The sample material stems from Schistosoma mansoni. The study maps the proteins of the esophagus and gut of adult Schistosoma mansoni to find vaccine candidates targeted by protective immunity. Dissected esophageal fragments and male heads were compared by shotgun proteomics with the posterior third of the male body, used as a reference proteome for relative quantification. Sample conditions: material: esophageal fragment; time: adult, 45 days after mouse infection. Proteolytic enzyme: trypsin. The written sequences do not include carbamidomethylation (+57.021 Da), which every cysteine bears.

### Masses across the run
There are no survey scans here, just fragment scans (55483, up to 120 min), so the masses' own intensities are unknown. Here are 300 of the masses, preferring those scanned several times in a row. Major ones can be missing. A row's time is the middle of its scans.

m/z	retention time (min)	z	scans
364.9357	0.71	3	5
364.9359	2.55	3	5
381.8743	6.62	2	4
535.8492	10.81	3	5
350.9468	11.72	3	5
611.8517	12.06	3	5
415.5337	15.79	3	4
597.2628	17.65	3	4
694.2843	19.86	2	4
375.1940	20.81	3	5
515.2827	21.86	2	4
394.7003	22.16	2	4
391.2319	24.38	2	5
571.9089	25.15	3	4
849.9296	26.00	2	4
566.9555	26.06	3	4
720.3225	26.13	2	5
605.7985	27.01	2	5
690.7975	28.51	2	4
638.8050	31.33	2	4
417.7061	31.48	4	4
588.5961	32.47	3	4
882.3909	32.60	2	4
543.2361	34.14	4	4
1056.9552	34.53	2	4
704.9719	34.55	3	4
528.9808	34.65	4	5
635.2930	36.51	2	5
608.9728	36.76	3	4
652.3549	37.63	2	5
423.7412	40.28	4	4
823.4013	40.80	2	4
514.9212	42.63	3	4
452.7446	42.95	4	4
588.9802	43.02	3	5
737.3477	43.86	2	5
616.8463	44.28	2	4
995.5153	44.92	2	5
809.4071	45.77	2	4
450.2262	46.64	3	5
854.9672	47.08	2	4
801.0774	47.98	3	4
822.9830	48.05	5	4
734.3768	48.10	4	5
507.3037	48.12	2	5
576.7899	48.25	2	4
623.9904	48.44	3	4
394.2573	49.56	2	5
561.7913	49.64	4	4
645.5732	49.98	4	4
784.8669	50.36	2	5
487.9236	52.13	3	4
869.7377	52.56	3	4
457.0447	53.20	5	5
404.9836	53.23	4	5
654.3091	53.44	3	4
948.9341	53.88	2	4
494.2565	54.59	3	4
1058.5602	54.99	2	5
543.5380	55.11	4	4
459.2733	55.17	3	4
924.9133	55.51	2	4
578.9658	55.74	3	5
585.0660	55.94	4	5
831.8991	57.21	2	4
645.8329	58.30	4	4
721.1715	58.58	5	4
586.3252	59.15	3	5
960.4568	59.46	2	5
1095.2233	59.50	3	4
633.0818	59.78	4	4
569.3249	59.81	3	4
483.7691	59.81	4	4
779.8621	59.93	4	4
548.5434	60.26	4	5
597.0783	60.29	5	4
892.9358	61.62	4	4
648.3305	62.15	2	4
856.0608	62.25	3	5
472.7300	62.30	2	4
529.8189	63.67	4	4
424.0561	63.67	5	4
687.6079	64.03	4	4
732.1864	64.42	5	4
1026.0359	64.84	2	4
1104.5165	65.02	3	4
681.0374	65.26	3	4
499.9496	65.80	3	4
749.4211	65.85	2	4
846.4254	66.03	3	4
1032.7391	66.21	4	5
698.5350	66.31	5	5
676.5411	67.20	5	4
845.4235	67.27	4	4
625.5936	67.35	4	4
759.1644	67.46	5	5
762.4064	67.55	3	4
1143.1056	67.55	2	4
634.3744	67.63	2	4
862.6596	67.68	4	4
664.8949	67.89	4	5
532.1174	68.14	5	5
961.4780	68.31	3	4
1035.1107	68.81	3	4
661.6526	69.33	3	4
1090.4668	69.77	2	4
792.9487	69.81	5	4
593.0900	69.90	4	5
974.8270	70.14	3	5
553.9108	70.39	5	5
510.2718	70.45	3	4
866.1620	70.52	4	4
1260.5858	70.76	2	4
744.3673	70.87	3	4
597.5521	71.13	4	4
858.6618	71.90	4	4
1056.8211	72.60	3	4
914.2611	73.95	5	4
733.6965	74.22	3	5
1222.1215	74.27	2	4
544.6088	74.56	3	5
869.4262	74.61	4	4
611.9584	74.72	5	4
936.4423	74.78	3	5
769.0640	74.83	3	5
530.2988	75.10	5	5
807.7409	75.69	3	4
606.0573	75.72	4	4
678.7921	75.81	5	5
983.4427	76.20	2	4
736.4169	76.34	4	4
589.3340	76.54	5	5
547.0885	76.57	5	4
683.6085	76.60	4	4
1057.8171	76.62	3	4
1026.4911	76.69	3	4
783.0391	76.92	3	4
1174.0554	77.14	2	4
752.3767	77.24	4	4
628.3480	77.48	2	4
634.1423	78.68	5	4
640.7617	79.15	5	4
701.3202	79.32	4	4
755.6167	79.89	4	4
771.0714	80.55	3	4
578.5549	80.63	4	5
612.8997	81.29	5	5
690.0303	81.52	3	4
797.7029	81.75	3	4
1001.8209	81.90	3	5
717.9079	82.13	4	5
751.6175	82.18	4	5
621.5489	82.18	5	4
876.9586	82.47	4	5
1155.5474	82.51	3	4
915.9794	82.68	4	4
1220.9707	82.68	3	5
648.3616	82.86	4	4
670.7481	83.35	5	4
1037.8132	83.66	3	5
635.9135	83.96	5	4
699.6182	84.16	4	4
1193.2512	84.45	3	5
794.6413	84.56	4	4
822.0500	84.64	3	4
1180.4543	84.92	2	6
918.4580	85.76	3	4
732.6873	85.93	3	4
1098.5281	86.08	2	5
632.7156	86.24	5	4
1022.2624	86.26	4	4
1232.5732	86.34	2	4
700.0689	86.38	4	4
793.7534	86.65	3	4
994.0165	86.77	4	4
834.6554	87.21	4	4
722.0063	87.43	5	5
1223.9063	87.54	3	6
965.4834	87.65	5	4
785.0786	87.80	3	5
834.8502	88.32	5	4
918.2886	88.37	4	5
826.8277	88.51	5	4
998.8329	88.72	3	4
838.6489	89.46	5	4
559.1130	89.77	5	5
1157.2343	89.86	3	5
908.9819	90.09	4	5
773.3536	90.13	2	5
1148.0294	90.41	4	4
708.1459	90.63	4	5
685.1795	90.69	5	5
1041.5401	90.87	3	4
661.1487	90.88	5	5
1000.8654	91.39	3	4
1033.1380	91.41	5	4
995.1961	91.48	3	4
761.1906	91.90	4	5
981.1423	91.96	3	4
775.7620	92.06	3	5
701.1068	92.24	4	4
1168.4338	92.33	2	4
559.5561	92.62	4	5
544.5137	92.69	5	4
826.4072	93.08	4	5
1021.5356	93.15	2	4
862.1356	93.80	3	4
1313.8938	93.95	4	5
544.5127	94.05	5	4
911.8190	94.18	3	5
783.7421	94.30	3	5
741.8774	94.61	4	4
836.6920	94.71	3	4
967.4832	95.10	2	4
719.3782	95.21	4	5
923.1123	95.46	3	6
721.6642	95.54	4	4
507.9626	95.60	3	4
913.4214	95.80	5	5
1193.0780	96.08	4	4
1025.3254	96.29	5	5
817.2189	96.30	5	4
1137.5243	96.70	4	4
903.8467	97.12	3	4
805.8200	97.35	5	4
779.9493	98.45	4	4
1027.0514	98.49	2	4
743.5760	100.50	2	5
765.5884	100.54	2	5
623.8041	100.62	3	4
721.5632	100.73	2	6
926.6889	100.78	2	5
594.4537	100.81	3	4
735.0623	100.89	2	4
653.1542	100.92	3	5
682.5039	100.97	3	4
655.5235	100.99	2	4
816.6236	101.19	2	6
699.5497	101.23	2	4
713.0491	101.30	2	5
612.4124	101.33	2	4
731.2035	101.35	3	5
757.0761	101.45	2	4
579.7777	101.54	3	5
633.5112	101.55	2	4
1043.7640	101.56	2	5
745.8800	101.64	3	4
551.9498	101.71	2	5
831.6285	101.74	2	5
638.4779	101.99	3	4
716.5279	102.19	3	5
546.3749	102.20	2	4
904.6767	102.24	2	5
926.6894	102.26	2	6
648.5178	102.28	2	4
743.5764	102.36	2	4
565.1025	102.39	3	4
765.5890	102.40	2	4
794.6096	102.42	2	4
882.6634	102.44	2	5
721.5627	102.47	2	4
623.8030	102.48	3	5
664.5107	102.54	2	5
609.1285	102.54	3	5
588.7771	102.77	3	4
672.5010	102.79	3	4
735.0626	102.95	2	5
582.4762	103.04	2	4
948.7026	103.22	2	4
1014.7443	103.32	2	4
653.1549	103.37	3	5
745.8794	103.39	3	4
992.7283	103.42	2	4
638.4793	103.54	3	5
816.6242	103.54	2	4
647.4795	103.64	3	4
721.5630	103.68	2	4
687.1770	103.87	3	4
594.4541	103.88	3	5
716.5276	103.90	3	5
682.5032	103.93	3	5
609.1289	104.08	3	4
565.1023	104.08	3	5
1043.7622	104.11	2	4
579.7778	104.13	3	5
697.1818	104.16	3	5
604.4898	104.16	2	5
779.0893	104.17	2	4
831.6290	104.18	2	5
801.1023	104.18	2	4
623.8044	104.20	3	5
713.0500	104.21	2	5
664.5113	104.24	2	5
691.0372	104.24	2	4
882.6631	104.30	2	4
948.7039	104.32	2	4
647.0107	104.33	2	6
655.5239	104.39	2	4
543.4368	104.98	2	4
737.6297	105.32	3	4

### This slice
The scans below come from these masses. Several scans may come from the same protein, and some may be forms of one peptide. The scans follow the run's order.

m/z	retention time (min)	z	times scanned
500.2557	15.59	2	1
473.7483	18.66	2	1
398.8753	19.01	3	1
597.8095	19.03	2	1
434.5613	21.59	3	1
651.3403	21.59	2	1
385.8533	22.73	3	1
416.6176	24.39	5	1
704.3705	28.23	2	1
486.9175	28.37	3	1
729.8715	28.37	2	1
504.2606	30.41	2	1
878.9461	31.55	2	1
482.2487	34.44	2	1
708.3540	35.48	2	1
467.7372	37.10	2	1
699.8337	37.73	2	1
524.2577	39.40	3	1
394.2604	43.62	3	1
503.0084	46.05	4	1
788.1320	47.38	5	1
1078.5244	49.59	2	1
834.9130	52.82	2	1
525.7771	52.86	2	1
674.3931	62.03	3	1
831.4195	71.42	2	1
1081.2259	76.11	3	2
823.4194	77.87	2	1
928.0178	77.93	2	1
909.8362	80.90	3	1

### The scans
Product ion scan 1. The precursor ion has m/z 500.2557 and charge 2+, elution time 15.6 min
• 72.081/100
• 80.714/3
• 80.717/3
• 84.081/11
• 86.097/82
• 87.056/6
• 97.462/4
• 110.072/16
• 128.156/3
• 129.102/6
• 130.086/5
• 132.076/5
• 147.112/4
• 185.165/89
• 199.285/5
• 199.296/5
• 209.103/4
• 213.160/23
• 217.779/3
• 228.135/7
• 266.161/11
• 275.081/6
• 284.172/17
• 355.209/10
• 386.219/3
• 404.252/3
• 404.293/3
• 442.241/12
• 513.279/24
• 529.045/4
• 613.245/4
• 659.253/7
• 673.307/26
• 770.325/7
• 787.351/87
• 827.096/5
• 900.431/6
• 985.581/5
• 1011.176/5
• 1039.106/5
Interpretation: VLNCASAHK
Certainty: near certain, 99%
Alternatives: none close
Protein: Putative merlin/moesin/ezrin/radixin (G4VND1)
Interpreted peaks: y1 (147.11), y2 (284.17), y3 (355.21), y4 (442.24), y5 (513.28), y6 (673.31), y7 (787.35), y8 (900.43), b2 (213.16), y1-H2O (129.10), y1-NH3 (130.09), y2-H2O (266.16), y7-NH3 (770.33), a2 (185.17), internal AH (209.10), internal LN (228.14), internal NC (275.08), immonium V (72.08), immonium K-NH3 (84.08), immonium L/I (86.10), immonium N (87.06), immonium H (110.07)

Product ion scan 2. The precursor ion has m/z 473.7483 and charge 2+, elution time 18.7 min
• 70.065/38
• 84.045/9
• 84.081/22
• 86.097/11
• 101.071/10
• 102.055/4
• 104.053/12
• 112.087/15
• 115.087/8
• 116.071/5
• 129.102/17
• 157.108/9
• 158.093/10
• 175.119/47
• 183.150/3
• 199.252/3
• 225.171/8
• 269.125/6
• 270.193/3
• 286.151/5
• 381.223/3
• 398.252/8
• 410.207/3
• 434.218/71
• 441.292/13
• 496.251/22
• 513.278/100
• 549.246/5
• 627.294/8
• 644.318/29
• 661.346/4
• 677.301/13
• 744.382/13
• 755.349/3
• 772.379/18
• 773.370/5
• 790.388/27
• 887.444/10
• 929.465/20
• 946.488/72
Interpretation: RLQDMQR
Certainty: near certain, 99%
Alternatives: none close
Protein: Putative merlin/moesin/ezrin/radixin (G4VND1)
Interpreted peaks: y1 (175.12), y3 (434.22), y4 (549.25), y5 (677.30), y6 (790.39), b2 (270.19), b3 (398.25), b4 (513.28), b5 (644.32), b6 (772.38), y1-H2O (157.11), y1-NH3 (158.09), y2-NH3 (286.15), b3-NH3 (381.22), b4-NH3 (496.25), b5-NH3 (627.29), b6-NH3 (755.35), a6 (744.38), parent (946.49), immonium Q-NH3 (84.05), immonium L/I (86.10), immonium Q (101.07), immonium M (104.05), immonium R-NH3 (112.09)

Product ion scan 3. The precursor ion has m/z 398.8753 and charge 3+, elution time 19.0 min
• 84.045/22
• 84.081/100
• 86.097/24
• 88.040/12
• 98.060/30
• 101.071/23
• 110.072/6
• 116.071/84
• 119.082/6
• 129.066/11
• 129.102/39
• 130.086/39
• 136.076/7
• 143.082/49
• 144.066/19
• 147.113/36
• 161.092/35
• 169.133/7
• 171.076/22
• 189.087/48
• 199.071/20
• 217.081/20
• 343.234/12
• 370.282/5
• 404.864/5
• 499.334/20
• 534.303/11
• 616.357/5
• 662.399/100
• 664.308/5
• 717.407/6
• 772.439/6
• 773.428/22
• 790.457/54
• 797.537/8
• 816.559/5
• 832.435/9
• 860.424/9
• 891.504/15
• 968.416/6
Interpretation: STDTQYRPVK
Certainty: near certain, 99%
Alternatives: none close
Protein: Galactokinase (A0A3Q0KI55)
Interpreted peaks: y1 (147.11), y3 (343.23), y4 (499.33), y5 (662.40), y6 (790.46), y7 (891.50), b2 (189.09), y1-H2O (129.10), y1-NH3 (130.09), y6-NH3 (773.43), b2-H2O (171.08), a2 (161.09), internal TD-H2O (199.07), internal TD (217.08), immonium Q-NH3 (84.05), immonium K-NH3 (84.08), immonium D (88.04), immonium Q (101.07), immonium Y (136.08)

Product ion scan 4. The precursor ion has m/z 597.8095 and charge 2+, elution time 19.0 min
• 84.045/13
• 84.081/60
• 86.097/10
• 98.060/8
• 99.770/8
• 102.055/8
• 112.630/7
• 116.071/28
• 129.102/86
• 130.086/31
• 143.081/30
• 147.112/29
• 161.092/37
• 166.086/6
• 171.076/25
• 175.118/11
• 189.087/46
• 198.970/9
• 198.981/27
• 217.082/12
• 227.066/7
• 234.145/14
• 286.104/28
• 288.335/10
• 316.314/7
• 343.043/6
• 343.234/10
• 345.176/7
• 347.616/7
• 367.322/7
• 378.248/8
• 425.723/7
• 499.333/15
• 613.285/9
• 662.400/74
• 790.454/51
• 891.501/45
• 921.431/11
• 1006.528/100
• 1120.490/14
Same neutral mass as scan 3, in a different charge state and at about the same time. Shared peaks include scan 3's b2, y1, y3, y4, y5, y6 and y7.
Interpretation: STDTQYRPVK
Certainty: near certain, 99%
Alternatives: none close
Protein: Galactokinase (A0A3Q0KI55)
Interpreted peaks: y1 (147.11), y3 (343.23), y4 (499.33), y5 (662.40), y6 (790.45), y7 (891.50), y8 (1006.53), b2 (189.09), y1-H2O (129.10), y1-NH3 (130.09), b2-H2O (171.08), b3-H2O (286.10), a2 (161.09), internal TD (217.08), immonium Q-NH3 (84.05), immonium K-NH3 (84.08)

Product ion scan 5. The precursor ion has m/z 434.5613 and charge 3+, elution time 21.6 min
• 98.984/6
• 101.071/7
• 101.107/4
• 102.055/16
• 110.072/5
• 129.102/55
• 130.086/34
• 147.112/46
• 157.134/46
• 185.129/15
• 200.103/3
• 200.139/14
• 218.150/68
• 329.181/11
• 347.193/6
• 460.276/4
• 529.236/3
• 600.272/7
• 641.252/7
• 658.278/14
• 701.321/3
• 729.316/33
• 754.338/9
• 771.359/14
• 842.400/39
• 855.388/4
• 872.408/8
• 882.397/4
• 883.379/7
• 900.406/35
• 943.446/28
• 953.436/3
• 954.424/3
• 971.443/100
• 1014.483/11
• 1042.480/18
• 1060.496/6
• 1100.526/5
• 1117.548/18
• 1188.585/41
Interpretation: LAQERDEIEAK
Certainty: near certain, 99%
Alternatives: none close
Protein: Putative merlin/moesin/ezrin/radixin (G4VND1)
Interpreted peaks: y1 (147.11), y2 (218.15), y3 (347.19), y4 (460.28), y9 (1117.55), y10 (1188.59), b2 (185.13), b7 (842.40), y1-H2O (129.10), y1-NH3 (130.09), y2-H2O (200.14), y3-H2O (329.18), y9-NH3 (1100.53), a2 (157.13), internal AQ (200.10), internal QERD (529.24), immonium Q (101.07), immonium K (101.11), immonium E (102.06)

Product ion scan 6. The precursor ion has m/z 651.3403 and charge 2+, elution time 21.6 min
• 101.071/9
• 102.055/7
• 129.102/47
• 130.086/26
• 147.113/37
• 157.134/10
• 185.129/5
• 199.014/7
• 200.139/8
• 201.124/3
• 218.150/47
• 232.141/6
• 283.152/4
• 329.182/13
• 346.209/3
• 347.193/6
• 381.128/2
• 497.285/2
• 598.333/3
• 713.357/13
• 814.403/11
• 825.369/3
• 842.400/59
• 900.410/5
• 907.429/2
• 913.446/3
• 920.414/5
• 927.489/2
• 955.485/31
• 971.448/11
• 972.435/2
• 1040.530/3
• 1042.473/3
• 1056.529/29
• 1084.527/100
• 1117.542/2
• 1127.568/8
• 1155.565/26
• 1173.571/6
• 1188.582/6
The same neutral mass as scan 5, at another charge and at about the same time. Shared peaks include scan 5's b2, b7, y1, y2, y3, y9 and y10.
Interpretation: LAQERDEIEAK
Certainty: near certain, 99%
Alternatives: none close
Protein: Putative merlin/moesin/ezrin/radixin (G4VND1)
Interpreted peaks: y1 (147.11), y2 (218.15), y3 (347.19), y9 (1117.54), y10 (1188.58), b2 (185.13), b5 (598.33), b6 (713.36), b7 (842.40), b8 (955.49), b9 (1084.53), b10 (1155.57), y1-H2O (129.10), y1-NH3 (130.09), y2-H2O (200.14), y2-NH3 (201.12), y3-H2O (329.18), b7-NH3 (825.37), a2 (157.13), a7 (814.40), a8 (927.49), a9 (1056.53), a10 (1127.57), immonium Q (101.07), immonium E (102.06)

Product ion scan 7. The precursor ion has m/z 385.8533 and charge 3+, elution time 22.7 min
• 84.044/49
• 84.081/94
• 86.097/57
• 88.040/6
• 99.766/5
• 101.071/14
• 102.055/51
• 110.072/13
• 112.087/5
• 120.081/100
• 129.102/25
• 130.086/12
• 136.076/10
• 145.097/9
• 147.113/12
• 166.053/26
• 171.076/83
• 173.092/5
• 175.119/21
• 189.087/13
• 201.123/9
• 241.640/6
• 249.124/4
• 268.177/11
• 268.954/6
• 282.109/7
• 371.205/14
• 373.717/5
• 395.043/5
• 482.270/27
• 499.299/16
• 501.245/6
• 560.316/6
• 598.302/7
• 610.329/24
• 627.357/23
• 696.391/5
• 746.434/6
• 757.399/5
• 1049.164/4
Interpretation: KRVDQFESM(+15.99)
Certainty: very likely, 90%
Alternatives: none close
Protein: Putative merlin/moesin/ezrin/radixin (G4VND1)
Interpreted peaks: y1 (166.05), b4 (499.30), b5 (627.36), y2-CH4SO (189.09), b2-NH3 (268.18), b4-NH3 (482.27), b4-NH3 2+ (241.64), b5-NH3 (610.33), b6-NH3 (757.40), internal RVD (371.21), immonium E-H2O (84.04), immonium K-NH3 (84.08), immonium D (88.04), immonium Q (101.07), immonium E (102.06), immonium R-NH3 (112.09), immonium F (120.08)

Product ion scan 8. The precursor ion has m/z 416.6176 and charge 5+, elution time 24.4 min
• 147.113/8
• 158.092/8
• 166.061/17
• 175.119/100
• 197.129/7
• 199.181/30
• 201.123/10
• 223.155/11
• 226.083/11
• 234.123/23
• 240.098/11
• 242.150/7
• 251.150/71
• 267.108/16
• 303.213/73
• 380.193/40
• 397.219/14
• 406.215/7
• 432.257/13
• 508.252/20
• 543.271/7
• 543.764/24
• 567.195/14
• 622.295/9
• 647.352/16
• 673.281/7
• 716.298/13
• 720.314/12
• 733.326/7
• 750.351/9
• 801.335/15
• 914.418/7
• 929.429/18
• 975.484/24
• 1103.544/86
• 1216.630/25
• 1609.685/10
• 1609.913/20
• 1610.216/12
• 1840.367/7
Interpretation: IHEQNQLLQEREEEKR
Certainty: near certain, 99%
Alternatives: none close
Protein: Putative merlin/moesin/ezrin/radixin (G4VND1)
Interpreted peaks: y1 (175.12), y2 (303.21), y3 (432.26), y7 (975.48), y8 (1103.54), y9 (1216.63), y9 3+ (406.22), b2 (251.15), b3 (380.19), b4 (508.25), b5 (622.30), b6 (750.35), y1-NH3 (158.09), y8-H2O 2+ (543.27), y8-NH3 2+ (543.76), b6-NH3 (733.33), a2 (223.16), internal QL (242.15), internal HE (267.11)

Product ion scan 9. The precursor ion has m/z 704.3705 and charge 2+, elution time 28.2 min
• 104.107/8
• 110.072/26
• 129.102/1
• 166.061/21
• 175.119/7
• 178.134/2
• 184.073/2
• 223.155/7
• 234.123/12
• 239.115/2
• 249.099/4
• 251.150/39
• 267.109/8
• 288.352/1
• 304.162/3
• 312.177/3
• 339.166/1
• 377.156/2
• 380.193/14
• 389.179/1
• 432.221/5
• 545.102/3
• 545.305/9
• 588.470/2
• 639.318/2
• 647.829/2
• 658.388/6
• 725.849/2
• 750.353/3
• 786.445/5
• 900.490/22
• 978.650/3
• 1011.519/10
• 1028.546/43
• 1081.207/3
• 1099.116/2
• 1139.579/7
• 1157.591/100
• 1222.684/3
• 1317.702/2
Relative to scan 8, the neutral mass is about 671.33 Da lighter. Recurring here: that scan's b2, b3, b6 and y1. Shifted by that mass: that scan's y7 to 304.16 (y2 here), y8 to 432.22 (y3 here), y9 to 545.31 (y4 here).
Interpretation: IHEQNQLLQER
Certainty: near certain, 99%
Alternatives: none close
Protein: Putative merlin/moesin/ezrin/radixin (G4VND1)
Interpreted peaks: y1 (175.12), y2 (304.16), y3 (432.22), y4 (545.31), y5 (658.39), y6 (786.45), y7 (900.49), y8 (1028.55), y9 (1157.59), y10 2+ (647.83), b2 (251.15), b3 (380.19), b6 (750.35), y8-NH3 (1011.52), y9-H2O (1139.58), y10-NH3 2+ (639.32), a2 (223.16), internal HE-CO (239.12), internal HE-H2O (249.10), internal HE (267.11), immonium H (110.07)

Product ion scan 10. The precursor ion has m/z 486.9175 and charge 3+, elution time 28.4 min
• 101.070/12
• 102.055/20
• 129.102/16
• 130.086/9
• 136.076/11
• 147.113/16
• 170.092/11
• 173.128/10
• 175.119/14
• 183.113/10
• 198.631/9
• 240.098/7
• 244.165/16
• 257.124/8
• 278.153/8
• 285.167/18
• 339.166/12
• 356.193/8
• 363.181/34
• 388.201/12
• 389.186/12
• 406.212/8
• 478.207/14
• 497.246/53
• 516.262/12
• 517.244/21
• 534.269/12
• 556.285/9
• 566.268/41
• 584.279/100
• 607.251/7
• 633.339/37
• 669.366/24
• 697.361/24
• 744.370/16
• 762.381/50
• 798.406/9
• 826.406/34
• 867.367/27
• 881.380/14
Interpretation: RQPDSIEVQQMK
Certainty: near certain, 99%
Alternatives: none close
Protein: Putative merlin/moesin/ezrin/radixin (G4VND1)
Interpreted peaks: y1 (147.11), y2 (278.15), y3 (406.21), y4 (534.27), y5 (633.34), y6 (762.38), b2 (285.17), b4 (497.25), b5 (584.28), b6 (697.36), b7 (826.41), y1-H2O (129.10), y1-NH3 (130.09), y3-H2O (388.20), y3-NH3 (389.19), y4-H2O (516.26), y4-NH3 (517.24), y6-H2O (744.37), b5-H2O (566.27), a5 (556.29), a6 (669.37), a7 (798.41), internal QQ (257.12), internal VQQ (356.19), immonium Q (101.07), immonium E (102.06)

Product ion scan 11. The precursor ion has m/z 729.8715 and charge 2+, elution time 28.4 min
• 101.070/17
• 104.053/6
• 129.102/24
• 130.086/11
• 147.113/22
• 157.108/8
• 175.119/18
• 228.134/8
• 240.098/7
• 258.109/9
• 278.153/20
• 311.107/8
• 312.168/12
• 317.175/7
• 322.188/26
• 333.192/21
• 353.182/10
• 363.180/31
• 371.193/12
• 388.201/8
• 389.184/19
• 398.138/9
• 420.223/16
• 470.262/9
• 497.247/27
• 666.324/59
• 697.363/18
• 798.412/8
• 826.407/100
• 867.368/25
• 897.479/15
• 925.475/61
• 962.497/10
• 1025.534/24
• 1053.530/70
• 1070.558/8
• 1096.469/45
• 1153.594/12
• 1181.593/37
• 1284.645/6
Same neutral mass as scan 10, at another charge and at about the same time. Shared peaks include scan 10's b4, b6, b7, y1 and y2.
Interpretation: RQPDSIEVQQMK
Certainty: near certain, 99%
Alternatives: none close
Protein: Putative merlin/moesin/ezrin/radixin (G4VND1)
Interpreted peaks: y1 (147.11), y2 (278.15), y8 (962.50), b4 (497.25), b6 (697.36), b7 (826.41), b8 (925.48), b9 (1053.53), b10 (1181.59), y1-H2O (129.10), y1-NH3 (130.09), y3-H2O (388.20), y3-NH3 (389.18), a7 (798.41), a8 (897.48), a9 (1025.53), a10 (1153.59), internal VQ (228.13), internal IEVQ (470.26), immonium Q (101.07), immonium M (104.05)

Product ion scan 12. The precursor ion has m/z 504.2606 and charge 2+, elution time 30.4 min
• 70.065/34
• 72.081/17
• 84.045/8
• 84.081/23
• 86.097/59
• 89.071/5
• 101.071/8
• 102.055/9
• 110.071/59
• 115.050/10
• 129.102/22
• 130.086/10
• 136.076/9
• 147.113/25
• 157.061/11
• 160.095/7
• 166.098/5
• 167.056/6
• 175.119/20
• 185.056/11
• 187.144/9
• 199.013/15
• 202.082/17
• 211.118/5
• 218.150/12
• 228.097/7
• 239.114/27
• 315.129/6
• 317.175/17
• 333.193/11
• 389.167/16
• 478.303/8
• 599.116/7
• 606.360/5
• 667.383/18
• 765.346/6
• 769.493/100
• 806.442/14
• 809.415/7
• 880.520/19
Interpretation: SNAEQFIAK
Certainty: near certain, 99%
Alternatives: none close
Protein: Galactokinase (A0A3Q0KI55)
Interpreted peaks: y1 (147.11), y2 (218.15), y4 (478.30), y5 (606.36), y7 (806.44), b2 (202.08), y1-H2O (129.10), y1-NH3 (130.09), b2-NH3 (185.06), internal NAE (315.13), immonium E-H2O (84.05), immonium K-NH3 (84.08), immonium L/I (86.10), immonium Q (101.07), immonium E (102.06)

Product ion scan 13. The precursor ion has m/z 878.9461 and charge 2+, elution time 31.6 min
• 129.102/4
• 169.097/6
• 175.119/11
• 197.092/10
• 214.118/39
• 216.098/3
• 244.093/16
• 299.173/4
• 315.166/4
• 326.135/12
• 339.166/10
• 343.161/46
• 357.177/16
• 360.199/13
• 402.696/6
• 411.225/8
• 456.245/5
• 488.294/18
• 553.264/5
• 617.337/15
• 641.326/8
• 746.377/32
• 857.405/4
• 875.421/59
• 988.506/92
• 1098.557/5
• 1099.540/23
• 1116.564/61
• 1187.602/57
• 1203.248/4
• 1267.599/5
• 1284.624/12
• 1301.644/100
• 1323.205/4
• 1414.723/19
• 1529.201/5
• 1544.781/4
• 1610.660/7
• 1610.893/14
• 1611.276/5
Interpretation: VNELNAQLEEEKNAR
Certainty: near certain, 99%
Alternatives: none close
Protein: Putative merlin/moesin/ezrin/radixin (G4VND1)
Interpreted peaks: y1 (175.12), y3 (360.20), y4 (488.29), y5 (617.34), y6 (746.38), y7 (875.42), y8 (988.51), y9 (1116.56), y10 (1187.60), y11 (1301.64), y12 (1414.72), b2 (214.12), b3 (343.16), b4 (456.25), b6 (641.33), y7-H2O (857.41), y9-H2O (1098.56), y9-NH3 (1099.54), y11-NH3 (1284.62), b2-NH3 (197.09), b3-NH3 (326.14), b5-NH3 (553.26), a3 (315.17), internal NE-CO (216.10), internal NE (244.09), internal LNA (299.17), internal NEL-H2O (339.17), internal NEL (357.18)

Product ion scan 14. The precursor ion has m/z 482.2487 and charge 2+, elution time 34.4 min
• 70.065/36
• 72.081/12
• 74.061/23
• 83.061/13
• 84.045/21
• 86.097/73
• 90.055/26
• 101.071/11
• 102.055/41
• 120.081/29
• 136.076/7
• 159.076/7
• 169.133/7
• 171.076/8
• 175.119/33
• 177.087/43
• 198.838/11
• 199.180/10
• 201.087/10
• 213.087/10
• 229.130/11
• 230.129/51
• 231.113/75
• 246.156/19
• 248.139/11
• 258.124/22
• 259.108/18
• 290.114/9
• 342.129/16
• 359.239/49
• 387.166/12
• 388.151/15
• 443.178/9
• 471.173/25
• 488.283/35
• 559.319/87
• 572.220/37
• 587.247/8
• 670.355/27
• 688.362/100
Interpretation: QFEAELAR
Certainty: near certain, 99%
Alternatives: none close
Protein: Putative merlin/moesin/ezrin/radixin (G4VND1)
Interpreted peaks: y1 (175.12), y2 (246.16), y3 (359.24), y4 (488.28), y5 (559.32), y6 (688.36), y2-NH3 (229.13), y6-H2O (670.36), b2-H2O (258.12), b2-NH3 (259.11), b3-H2O (387.17), b3-NH3 (388.15), b5-H2O (587.25), a1 (101.07), a2 (248.14), internal EA (201.09), immonium E-H2O (84.05), immonium L/I (86.10), immonium E (102.06), immonium F (120.08)

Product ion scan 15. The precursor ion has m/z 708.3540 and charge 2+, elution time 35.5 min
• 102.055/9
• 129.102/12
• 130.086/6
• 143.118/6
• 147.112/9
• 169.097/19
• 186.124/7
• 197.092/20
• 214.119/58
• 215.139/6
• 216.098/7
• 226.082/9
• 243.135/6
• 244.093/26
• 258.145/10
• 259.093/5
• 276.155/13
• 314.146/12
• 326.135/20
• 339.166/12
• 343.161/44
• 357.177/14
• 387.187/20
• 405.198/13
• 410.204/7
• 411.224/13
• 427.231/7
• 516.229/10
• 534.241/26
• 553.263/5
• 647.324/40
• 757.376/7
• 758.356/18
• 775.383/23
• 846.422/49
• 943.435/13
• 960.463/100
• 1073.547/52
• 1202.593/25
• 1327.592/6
Against scan 13, the neutral mass is about 341.18 Da lighter. Shared peaks include scan 13's b2 and b3. Shifted by that mass: scan 13's y4 to 147.11 (y1 here), y5 to 276.16 (y2 here), y6 to 405.20 (y3 here), y7 to 534.24 (y4 here), y8 to 647.32 (y5 here).
Interpretation: VNELNAQLEEEK
Certainty: near certain, 99%
Alternatives: none close
Protein: Putative merlin/moesin/ezrin/radixin (G4VND1)
Interpreted peaks: y1 (147.11), y2 (276.16), y3 (405.20), y4 (534.24), y5 (647.32), y6 (775.38), y7 (846.42), y8 (960.46), y9 (1073.55), y10 (1202.59), b2 (214.12), b3 (343.16), y1-H2O (129.10), y1-NH3 (130.09), y2-H2O (258.15), y3-H2O (387.19), y4-H2O (516.23), y6-H2O (757.38), y6-NH3 (758.36), y8-NH3 (943.44), b2-NH3 (197.09), b3-NH3 (326.14), b5-NH3 (553.26), a2 (186.12), internal EL-CO (215.14), internal NE-CO (216.10), internal NE-H2O (226.08), internal EL (243.14), internal NE (244.09), internal EE (259.09), internal NAQ (314.15), internal NEL-H2O (339.17), internal NEL (357.18), internal LNAQ (427.23), immonium E (102.06)

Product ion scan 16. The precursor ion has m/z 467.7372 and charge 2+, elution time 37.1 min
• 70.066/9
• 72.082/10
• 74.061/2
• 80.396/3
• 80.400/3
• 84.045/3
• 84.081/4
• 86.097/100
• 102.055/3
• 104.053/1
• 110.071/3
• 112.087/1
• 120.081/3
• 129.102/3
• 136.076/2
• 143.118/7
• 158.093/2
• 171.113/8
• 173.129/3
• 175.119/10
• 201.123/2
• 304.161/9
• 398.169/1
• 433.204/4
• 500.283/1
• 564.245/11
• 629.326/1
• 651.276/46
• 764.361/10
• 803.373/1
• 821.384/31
Interpretation: LGLSMEER
Certainty: near certain, 99%
Alternatives: none close
Protein: Putative merlin/moesin/ezrin/radixin (G4VND1)
Interpreted peaks: y1 (175.12), y2 (304.16), y3 (433.20), y4 (564.25), y5 (651.28), y6 (764.36), y7 (821.38), b2 (171.11), y1-NH3 (158.09), y7-H2O (803.37), a2 (143.12), internal LS-CO (173.13), internal LS (201.12), immonium E-H2O (84.05), immonium L/I (86.10), immonium E (102.06), immonium M (104.05), immonium R-NH3 (112.09)

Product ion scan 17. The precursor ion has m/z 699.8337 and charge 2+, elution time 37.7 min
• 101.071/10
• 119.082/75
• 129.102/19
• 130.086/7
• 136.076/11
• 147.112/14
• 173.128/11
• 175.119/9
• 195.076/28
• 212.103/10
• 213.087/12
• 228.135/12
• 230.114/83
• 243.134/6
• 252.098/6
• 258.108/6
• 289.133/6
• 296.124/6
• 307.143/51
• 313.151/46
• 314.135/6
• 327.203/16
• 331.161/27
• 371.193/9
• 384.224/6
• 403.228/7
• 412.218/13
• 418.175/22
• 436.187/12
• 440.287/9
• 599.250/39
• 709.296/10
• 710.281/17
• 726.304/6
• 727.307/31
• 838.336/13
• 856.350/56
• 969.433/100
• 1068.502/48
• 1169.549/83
Interpretation: TQTVLEQYECK
Certainty: near certain, 99%
Alternatives: none close
Protein: Putative merlin/moesin/ezrin/radixin (G4VND1)
Interpreted peaks: y1 (147.11), y2 (307.14), y3 (436.19), y4 (599.25), y5 (727.31), y6 (856.35), y7 (969.43), y8 (1068.50), y9 (1169.55), b2 (230.11), b3 (331.16), y1-H2O (129.10), y1-NH3 (130.09), y2-H2O (289.13), y3-H2O (418.18), y5-H2O (709.30), y5-NH3 (710.28), y6-H2O (838.34), b2-H2O (212.10), b2-NH3 (213.09), b3-H2O (313.15), b3-NH3 (314.14), b4-H2O (412.22), internal LE (243.13), internal EQ (258.11), internal LEQ (371.19), immonium Q (101.07), immonium Y (136.08)

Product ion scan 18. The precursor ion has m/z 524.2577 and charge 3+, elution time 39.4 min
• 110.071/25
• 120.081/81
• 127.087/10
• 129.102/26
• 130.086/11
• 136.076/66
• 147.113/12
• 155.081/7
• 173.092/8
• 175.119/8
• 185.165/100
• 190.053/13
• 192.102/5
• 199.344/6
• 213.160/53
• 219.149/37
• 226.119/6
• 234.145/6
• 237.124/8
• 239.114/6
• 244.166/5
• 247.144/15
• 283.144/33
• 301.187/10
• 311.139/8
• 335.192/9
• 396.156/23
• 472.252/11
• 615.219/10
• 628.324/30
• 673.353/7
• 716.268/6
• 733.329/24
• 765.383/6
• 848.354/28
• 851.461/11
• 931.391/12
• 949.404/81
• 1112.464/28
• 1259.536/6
Interpretation: VLVFYTDCTHTSK
Certainty: near certain, 99%
Alternatives: none close
Protein: Putative merlin/moesin/ezrin/radixin (G4VND1)
Interpreted peaks: y1 (147.11), y2 (234.15), y3 (335.19), y4 (472.25), y6 (733.33), y7 (848.35), y8 (949.40), y9 (1112.46), y10 (1259.54), b2 (213.16), y1-H2O (129.10), y1-NH3 (130.09), y8-H2O (931.39), a2 (185.17), internal VF-CO (219.15), internal TH (239.11), internal VF (247.14), internal FY-CO (283.14), internal FY (311.14), immonium H (110.07), immonium F (120.08), immonium Y (136.08)

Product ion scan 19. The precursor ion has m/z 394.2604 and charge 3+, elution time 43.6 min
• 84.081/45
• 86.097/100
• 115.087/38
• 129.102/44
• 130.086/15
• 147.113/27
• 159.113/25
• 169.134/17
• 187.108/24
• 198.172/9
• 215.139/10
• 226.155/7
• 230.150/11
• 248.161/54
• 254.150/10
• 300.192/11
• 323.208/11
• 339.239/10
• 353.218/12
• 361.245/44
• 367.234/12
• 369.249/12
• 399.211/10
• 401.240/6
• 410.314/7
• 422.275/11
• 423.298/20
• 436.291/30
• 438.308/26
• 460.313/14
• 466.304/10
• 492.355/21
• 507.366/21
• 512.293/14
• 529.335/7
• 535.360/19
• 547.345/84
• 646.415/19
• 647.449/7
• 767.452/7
Interpretation: PKLVPVSVLTK
Certainty: near certain, 99%
Alternatives: none close
Protein: Putative merlin/moesin/ezrin/radixin (G4VND1)
Interpreted peaks: y1 (147.11), y2 (248.16), y3 (361.25), y4 (460.31), y5 (547.35), y6 (646.42), b2 (226.16), b3 (339.24), b4 (438.31), b5 (535.36), y1-H2O (129.10), y1-NH3 (130.09), y2-H2O (230.15), y5-H2O (529.34), a4 (410.31), a5 (507.37), internal VS-CO (159.11), internal VS (187.11), internal LT (215.14), internal SVL (300.19), internal SVLT (401.24), immonium K-NH3 (84.08), immonium L/I (86.10)

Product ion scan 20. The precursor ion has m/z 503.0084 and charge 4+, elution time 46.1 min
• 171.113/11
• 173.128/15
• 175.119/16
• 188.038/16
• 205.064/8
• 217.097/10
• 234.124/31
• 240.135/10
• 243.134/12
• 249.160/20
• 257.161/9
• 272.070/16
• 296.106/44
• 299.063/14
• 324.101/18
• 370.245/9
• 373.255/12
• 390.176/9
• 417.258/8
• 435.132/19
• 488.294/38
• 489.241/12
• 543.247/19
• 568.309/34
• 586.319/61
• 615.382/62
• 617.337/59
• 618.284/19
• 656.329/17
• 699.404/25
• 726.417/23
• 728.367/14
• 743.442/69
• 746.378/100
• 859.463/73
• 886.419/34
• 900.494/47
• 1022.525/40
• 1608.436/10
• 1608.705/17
Interpretation: KQLESLQCYLEEANRK
Certainty: near certain, 99%
Alternatives: none close
Protein: Putative merlin/moesin/ezrin/radixin (G4VND1)
Interpreted peaks: y3 (417.26), y4 (488.29), y5 (617.34), y6 (746.38), y7 (859.46), y8 (1022.53), b2 (257.16), b3 (370.25), b5 (586.32), b6 (699.40), y6-H2O (728.37), b2-NH3 (240.14), b5-H2O (568.31), internal LE (243.13), internal CY-CO (296.11), internal CY (324.10)

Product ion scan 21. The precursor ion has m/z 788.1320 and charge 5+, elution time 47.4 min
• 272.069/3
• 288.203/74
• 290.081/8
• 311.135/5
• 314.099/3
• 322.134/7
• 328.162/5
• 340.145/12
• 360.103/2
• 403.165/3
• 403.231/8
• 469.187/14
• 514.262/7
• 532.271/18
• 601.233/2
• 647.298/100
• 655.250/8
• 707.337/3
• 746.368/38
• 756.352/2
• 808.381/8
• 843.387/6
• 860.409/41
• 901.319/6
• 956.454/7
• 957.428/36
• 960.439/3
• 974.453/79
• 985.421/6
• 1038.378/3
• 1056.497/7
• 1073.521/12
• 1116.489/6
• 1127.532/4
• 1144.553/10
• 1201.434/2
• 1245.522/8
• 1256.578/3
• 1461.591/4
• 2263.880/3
Interpretation: AMHEADMDHYSEQKQESDECELEAVNNVDEDLR
Certainty: near certain, 99%
Alternatives: none close
Protein: Putative merlin/moesin/ezrin/radixin (G4VND1)
Interpreted peaks: y2 (288.20), y3 (403.23), y4 (532.27), y5 (647.30), y6 (746.37), y7 (860.41), y8 (974.45), y9 (1073.52), y10 (1144.55), y31 3+ (1245.52), b3 (340.15), b4 (469.19), b6 (655.25), b8 (901.32), b9 (1038.38), b10 (1201.43), y4-H2O (514.26), y7-NH3 (843.39), y8-H2O (956.45), y8-NH3 (957.43), y9-NH3 (1056.50), y10-NH3 (1127.53), y11-NH3 (1256.58), b3-H2O (322.13), internal EC-H2O (272.07), internal EC (290.08), internal VNN (328.16), internal DED (360.10), internal CEL (403.17)

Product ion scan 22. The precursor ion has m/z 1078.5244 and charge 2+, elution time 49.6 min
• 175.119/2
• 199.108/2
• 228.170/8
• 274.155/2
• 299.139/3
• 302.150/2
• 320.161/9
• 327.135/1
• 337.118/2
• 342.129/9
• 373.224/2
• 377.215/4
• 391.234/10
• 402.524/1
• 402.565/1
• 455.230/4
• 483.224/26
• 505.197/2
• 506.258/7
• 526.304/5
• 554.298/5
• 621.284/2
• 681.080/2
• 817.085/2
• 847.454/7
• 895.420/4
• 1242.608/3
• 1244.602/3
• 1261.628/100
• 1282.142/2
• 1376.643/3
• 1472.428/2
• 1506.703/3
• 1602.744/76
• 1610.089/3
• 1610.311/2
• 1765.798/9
Interpretation: VKYYPEDPSTELIDETTR
Certainty: near certain, 99%
Alternatives: none close
Protein: Putative merlin/moesin/ezrin/radixin (G4VND1)
Interpreted peaks: y1 (175.12), y3 (377.22), y4 (506.26), y5 (621.28), y7 (847.45), y11 (1261.63), y12 (1376.64), y14 (1602.74), y15 (1765.80), b2 (228.17), b3 (391.23), b4 (554.30), b7 (895.42), y11-NH3 (1244.60), b3-H2O (373.22), a4 (526.30), internal YY-CO (299.14), internal YY (327.14), internal PED (342.13), internal KYY (455.23), internal YPED (505.20)

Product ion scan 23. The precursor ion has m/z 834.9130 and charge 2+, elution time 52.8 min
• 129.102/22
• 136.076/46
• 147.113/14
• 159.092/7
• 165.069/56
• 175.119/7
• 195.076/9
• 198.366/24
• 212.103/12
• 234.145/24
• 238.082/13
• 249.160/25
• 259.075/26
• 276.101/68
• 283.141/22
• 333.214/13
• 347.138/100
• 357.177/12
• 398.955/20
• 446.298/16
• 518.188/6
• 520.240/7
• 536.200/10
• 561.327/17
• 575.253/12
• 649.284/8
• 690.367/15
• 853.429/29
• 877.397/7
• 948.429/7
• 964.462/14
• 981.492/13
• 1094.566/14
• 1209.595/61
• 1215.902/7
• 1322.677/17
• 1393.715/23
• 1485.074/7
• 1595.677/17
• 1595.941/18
Interpretation: M(+15.99)QAIDIQYEDIVSK
Certainty: near certain, 99%
Alternatives: none close
Protein: Putative merlin/moesin/ezrin/radixin (G4VND1)
Interpreted peaks: y1 (147.11), y2 (234.15), y3 (333.21), y4 (446.30), y5 (561.33), y6 (690.37), y7 (853.43), y8 (981.49), y9 (1094.57), y10 (1209.60), y11 (1322.68), y12 (1393.72), b2 (276.10), b3 (347.14), b5 (575.25), y1-H2O (129.10), y8-NH3 (964.46), b2-CH4SO (212.10), b2-NH3 (259.08), b3-CH4SO (283.14), internal DIQ (357.18), internal DIQY (520.24), internal QYED (536.20), immonium Y (136.08)

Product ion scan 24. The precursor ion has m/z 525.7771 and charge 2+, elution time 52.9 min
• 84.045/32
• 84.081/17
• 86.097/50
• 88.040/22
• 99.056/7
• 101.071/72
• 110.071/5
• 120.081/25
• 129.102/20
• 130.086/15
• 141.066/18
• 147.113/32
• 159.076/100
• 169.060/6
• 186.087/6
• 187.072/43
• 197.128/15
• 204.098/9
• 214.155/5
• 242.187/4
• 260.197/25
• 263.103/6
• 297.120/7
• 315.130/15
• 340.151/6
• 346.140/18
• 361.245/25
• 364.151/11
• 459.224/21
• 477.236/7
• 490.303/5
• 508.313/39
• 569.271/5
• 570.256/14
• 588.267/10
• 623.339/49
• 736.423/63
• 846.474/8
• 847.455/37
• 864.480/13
Interpretation: DAQLDFTLK
Certainty: near certain, 99%
Alternatives: none close
Protein: Putative merlin/moesin/ezrin/radixin (G4VND1)
Interpreted peaks: y1 (147.11), y2 (260.20), y3 (361.25), y4 (508.31), y5 (623.34), y6 (736.42), y7 (864.48), b2 (187.07), b3 (315.13), y1-H2O (129.10), y1-NH3 (130.09), y2-H2O (242.19), y4-H2O (490.30), y7-H2O (846.47), y7-NH3 (847.46), b2-H2O (169.06), b3-H2O (297.12), a1 (88.04), a2 (159.08), internal DF (263.10), internal DFT-H2O (346.14), internal DFT (364.15), internal LDFT (477.24), immonium Q-NH3 (84.05), immonium K-NH3 (84.08), immonium L/I (86.10), immonium Q (101.07), immonium F (120.08)

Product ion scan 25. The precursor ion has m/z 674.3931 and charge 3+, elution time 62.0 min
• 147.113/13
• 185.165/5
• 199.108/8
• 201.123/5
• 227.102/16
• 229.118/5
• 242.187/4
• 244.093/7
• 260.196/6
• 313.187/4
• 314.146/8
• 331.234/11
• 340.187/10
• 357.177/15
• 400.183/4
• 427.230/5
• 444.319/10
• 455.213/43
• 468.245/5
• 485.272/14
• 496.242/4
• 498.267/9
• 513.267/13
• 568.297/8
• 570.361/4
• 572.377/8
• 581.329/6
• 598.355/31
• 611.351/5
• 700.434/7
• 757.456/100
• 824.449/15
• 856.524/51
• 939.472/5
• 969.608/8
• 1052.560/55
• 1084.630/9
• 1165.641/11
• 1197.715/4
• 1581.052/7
Interpretation: IKNEIPELDIVGQQLAIK
Certainty: near certain, 99%
Alternatives: none close
Protein: IST1 homolog (G4M074)
Interpreted peaks: y1 (147.11), y2 (260.20), y3 (331.23), y4 (444.32), y5 (572.38), y6 (700.43), y7 (757.46), y8 (856.52), y9 (969.61), y10 (1084.63), y11 (1197.72), b2 (242.19), b4 (485.27), b5 (598.36), b7 (824.45), b9 (1052.56), b10 (1165.64), b4-NH3 (468.25), b5-NH3 (581.33), a5 (570.36), internal PE-CO (199.11), internal LD-CO (201.12), internal PE (227.10), internal LD (229.12), internal NE (244.09), internal QLA (313.19), internal GQQ (314.15), internal EIP (340.19), internal NEI (357.18), internal GQQL (427.23), internal PELD (455.21), internal PELDI (568.30)

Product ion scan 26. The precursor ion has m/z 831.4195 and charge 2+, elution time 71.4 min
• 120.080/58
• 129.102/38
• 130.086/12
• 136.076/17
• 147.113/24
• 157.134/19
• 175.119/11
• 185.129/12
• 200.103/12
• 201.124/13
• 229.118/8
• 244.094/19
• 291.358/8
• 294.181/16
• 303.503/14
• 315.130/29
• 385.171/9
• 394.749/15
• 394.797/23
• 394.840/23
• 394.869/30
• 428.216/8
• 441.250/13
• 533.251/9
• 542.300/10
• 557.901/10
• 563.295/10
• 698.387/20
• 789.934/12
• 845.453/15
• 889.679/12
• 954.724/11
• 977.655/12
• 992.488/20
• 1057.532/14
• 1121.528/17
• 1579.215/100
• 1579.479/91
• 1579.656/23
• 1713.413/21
Interpretation: IAQDLEM(+15.99)FGVTFFK
Certainty: near certain, 99%
Alternatives: none close
Protein: Putative merlin/moesin/ezrin/radixin (G4VND1)
Interpreted peaks: y1 (147.11), y2 (294.18), y3 (441.25), y4 (542.30), y6 (698.39), y7 (845.45), y8 (992.49), y9 (1121.53), b2 (185.13), b4 (428.22), y1-H2O (129.10), y1-NH3 (130.09), y9-CH4SO (1057.53), a2 (157.13), internal AQD (315.13), immonium F (120.08)

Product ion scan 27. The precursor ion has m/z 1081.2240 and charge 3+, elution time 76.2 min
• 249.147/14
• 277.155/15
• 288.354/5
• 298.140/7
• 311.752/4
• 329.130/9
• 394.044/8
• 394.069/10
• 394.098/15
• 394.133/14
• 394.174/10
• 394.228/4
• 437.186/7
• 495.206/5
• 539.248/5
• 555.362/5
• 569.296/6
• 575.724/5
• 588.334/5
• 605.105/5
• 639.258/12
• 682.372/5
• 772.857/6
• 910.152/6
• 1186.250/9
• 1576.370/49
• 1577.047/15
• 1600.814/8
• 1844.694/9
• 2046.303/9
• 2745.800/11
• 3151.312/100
Interpretation: IYCPAETAVLLASYQYLIRNEANGPSTVK
Certainty: toss-up, 60%
Alternatives: other [toss-up, 40%]
Protein: Putative merlin/moesin/ezrin/radixin (G4VND1), if the peptide is right
Interpreted peaks: y6 (588.33), b2 (277.16), b3 (437.19)

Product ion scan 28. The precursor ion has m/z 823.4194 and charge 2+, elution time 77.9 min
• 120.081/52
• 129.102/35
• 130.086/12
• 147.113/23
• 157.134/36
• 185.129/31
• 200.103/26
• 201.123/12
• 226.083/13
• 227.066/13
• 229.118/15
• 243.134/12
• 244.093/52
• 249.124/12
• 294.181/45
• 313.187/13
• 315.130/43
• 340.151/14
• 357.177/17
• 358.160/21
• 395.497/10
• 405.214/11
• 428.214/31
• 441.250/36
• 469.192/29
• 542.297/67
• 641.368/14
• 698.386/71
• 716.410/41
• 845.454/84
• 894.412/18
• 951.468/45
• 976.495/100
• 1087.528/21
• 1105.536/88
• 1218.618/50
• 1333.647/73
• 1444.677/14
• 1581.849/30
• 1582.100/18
Compared with scan 26, this peptide measures about 16.00 Da lighter. Recurring here: scan 26's b2, b4, y1, y2, y3, y4, y6 and y7. Moved by the same mass: scan 26's y8 to 976.50, y9 to 1105.54.
Interpretation: IAQDLEMFGVTFFK
Certainty: near certain, 99%
Alternatives: none close
Protein: Putative merlin/moesin/ezrin/radixin (G4VND1)
Interpreted peaks: y1 (147.11), y2 (294.18), y3 (441.25), y4 (542.30), y5 (641.37), y6 (698.39), y7 (845.45), y8 (976.50), y9 (1105.54), y10 (1218.62), y11 (1333.65), b2 (185.13), b3 (313.19), b4 (428.21), y1-H2O (129.10), y1-NH3 (130.09), y12-NH3 (1444.68), a2 (157.13), internal AQ (200.10), internal VT (201.12), internal DL (229.12), internal LE (243.13), internal QD (244.09), internal TF (249.12), internal AQD (315.13), internal DLE-H2O (340.15), internal QDL (357.18), internal DLE (358.16), internal FGVT (405.21), immonium F (120.08)

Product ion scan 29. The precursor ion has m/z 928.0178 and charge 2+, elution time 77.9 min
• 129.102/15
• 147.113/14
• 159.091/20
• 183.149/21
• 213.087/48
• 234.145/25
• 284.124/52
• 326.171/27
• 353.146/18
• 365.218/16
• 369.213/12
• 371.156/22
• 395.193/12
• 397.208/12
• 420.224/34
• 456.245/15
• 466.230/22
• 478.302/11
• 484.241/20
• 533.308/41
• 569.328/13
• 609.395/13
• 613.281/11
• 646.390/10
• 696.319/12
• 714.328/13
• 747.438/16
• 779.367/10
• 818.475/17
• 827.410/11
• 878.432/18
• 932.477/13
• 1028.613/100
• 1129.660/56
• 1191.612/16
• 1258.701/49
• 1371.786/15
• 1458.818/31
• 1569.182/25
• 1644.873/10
Interpretation: LPDASLETPIATILWSK
Certainty: near certain, 99%
Alternatives: none close
Protein: IST1 homolog (G4M074)
Interpreted peaks: y1 (147.11), y2 (234.15), y3 (420.22), y4 (533.31), y5 (646.39), y6 (747.44), y7 (818.48), y9 (1028.61), y10 (1129.66), y11 (1258.70), y12 (1371.79), y13 (1458.82), y15 (1644.87), b3 (326.17), b4 (397.21), b5 (484.24), b8 (827.41), y1-H2O (129.10), b5-H2O (466.23), b12-H2O (1191.61), a2 (183.15), a4 (369.21), a5 (456.25), internal PD (213.09), internal PDA (284.12), internal PDAS (371.16), internal PIATIL (609.40), internal PDASLE (613.28), immonium W (159.09)

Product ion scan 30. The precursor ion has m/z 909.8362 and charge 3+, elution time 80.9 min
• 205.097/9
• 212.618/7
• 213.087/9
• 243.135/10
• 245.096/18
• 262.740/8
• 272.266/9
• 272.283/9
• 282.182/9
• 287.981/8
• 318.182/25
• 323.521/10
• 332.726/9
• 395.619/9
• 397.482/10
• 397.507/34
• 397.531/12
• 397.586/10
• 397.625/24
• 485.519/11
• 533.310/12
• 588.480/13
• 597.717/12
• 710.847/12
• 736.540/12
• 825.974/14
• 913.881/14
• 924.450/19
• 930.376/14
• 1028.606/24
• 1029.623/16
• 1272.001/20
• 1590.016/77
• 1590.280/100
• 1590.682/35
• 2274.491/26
Interpretation: FGLIQDAKLPDASLETPIATILWSK
Certainty: toss-up, 60%
Alternatives: other [toss-up, 40%]
Protein: IST1 homolog (G4M074), if the peptide is right
Interpreted peaks: y4 (533.31), y9 (1028.61), b2 (205.10), b3 (318.18)

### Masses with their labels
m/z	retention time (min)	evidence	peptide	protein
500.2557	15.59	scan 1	VLNCASAHK	Putative merlin/moesin/ezrin/radixin (G4VND1)
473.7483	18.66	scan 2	RLQDMQR	Putative merlin/moesin/ezrin/radixin (G4VND1)
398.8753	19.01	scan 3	STDTQYRPVK	Galactokinase (A0A3Q0KI55)
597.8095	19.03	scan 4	STDTQYRPVK	Galactokinase (A0A3Q0KI55)
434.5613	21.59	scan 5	LAQERDEIEAK	Putative merlin/moesin/ezrin/radixin (G4VND1)
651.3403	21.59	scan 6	LAQERDEIEAK	Putative merlin/moesin/ezrin/radixin (G4VND1)
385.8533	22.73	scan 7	KRVDQFESM(+15.99)	Putative merlin/moesin/ezrin/radixin (G4VND1)
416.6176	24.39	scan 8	IHEQNQLLQEREEEKR	Putative merlin/moesin/ezrin/radixin (G4VND1)
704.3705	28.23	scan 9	IHEQNQLLQER	Putative merlin/moesin/ezrin/radixin (G4VND1)
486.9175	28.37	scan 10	RQPDSIEVQQMK	Putative merlin/moesin/ezrin/radixin (G4VND1)
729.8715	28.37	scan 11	RQPDSIEVQQMK	Putative merlin/moesin/ezrin/radixin (G4VND1)
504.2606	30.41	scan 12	SNAEQFIAK	Galactokinase (A0A3Q0KI55)
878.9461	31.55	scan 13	VNELNAQLEEEKNAR	Putative merlin/moesin/ezrin/radixin (G4VND1)
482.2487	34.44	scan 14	QFEAELAR	Putative merlin/moesin/ezrin/radixin (G4VND1)
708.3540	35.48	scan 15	VNELNAQLEEEK	Putative merlin/moesin/ezrin/radixin (G4VND1)
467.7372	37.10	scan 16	LGLSMEER	Putative merlin/moesin/ezrin/radixin (G4VND1)
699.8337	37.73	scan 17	TQTVLEQYECK	Putative merlin/moesin/ezrin/radixin (G4VND1)
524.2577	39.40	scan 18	VLVFYTDCTHTSK	Putative merlin/moesin/ezrin/radixin (G4VND1)
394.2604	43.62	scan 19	PKLVPVSVLTK	Putative merlin/moesin/ezrin/radixin (G4VND1)
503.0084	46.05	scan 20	KQLESLQCYLEEANRK	Putative merlin/moesin/ezrin/radixin (G4VND1)
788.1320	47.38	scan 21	AMHEADMDHYSEQKQESDECELEAVNNVDEDLR	Putative merlin/moesin/ezrin/radixin (G4VND1)
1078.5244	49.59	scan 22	VKYYPEDPSTELIDETTR	Putative merlin/moesin/ezrin/radixin (G4VND1)
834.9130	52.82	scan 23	M(+15.99)QAIDIQYEDIVSK	Putative merlin/moesin/ezrin/radixin (G4VND1)
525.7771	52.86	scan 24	DAQLDFTLK	Putative merlin/moesin/ezrin/radixin (G4VND1)
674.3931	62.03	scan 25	IKNEIPELDIVGQQLAIK	IST1 homolog (G4M074)
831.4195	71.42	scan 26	IAQDLEM(+15.99)FGVTFFK	Putative merlin/moesin/ezrin/radixin (G4VND1)
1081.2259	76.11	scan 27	IYCPAETAVLLASYQYLIRNEANGPSTVK (uncertain)	Putative merlin/moesin/ezrin/radixin (G4VND1), if the peptide is right
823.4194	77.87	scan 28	IAQDLEMFGVTFFK	Putative merlin/moesin/ezrin/radixin (G4VND1)
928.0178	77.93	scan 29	LPDASLETPIATILWSK	IST1 homolog (G4M074)
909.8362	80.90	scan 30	FGLIQDAKLPDASLETPIATILWSK (uncertain)	IST1 homolog (G4M074), if the peptide is right

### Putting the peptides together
- Scans 1, 2, 5, 6, 7, 8, 9, 10, 11, 13, 14, 15, 16, 17, 18, 19, 20, 21, 22, 23, 24, 26 and 28: 20 peptides of Putative merlin/moesin/ezrin/radixin (G4VND1). These scans cover residues 2-21, 82-99, 171-179, 193-206, 265-277, 294-305, 335-341, 353-402, 405-439, 442-474, 504-517 and 535-543 of its 543 residues. Scan 27 may belong here too.
- Scans 3, 4 and 12: 2 peptides of Galactokinase (A0A3Q0KI55). These scans cover residues 83-92 and 452-460 of its 493 residues.
- Scans 25 and 29: 2 peptides of IST1 homolog (G4M074). These scans cover residues 91-107 and 110-127 of its 337 residues. Scan 30 may belong here too.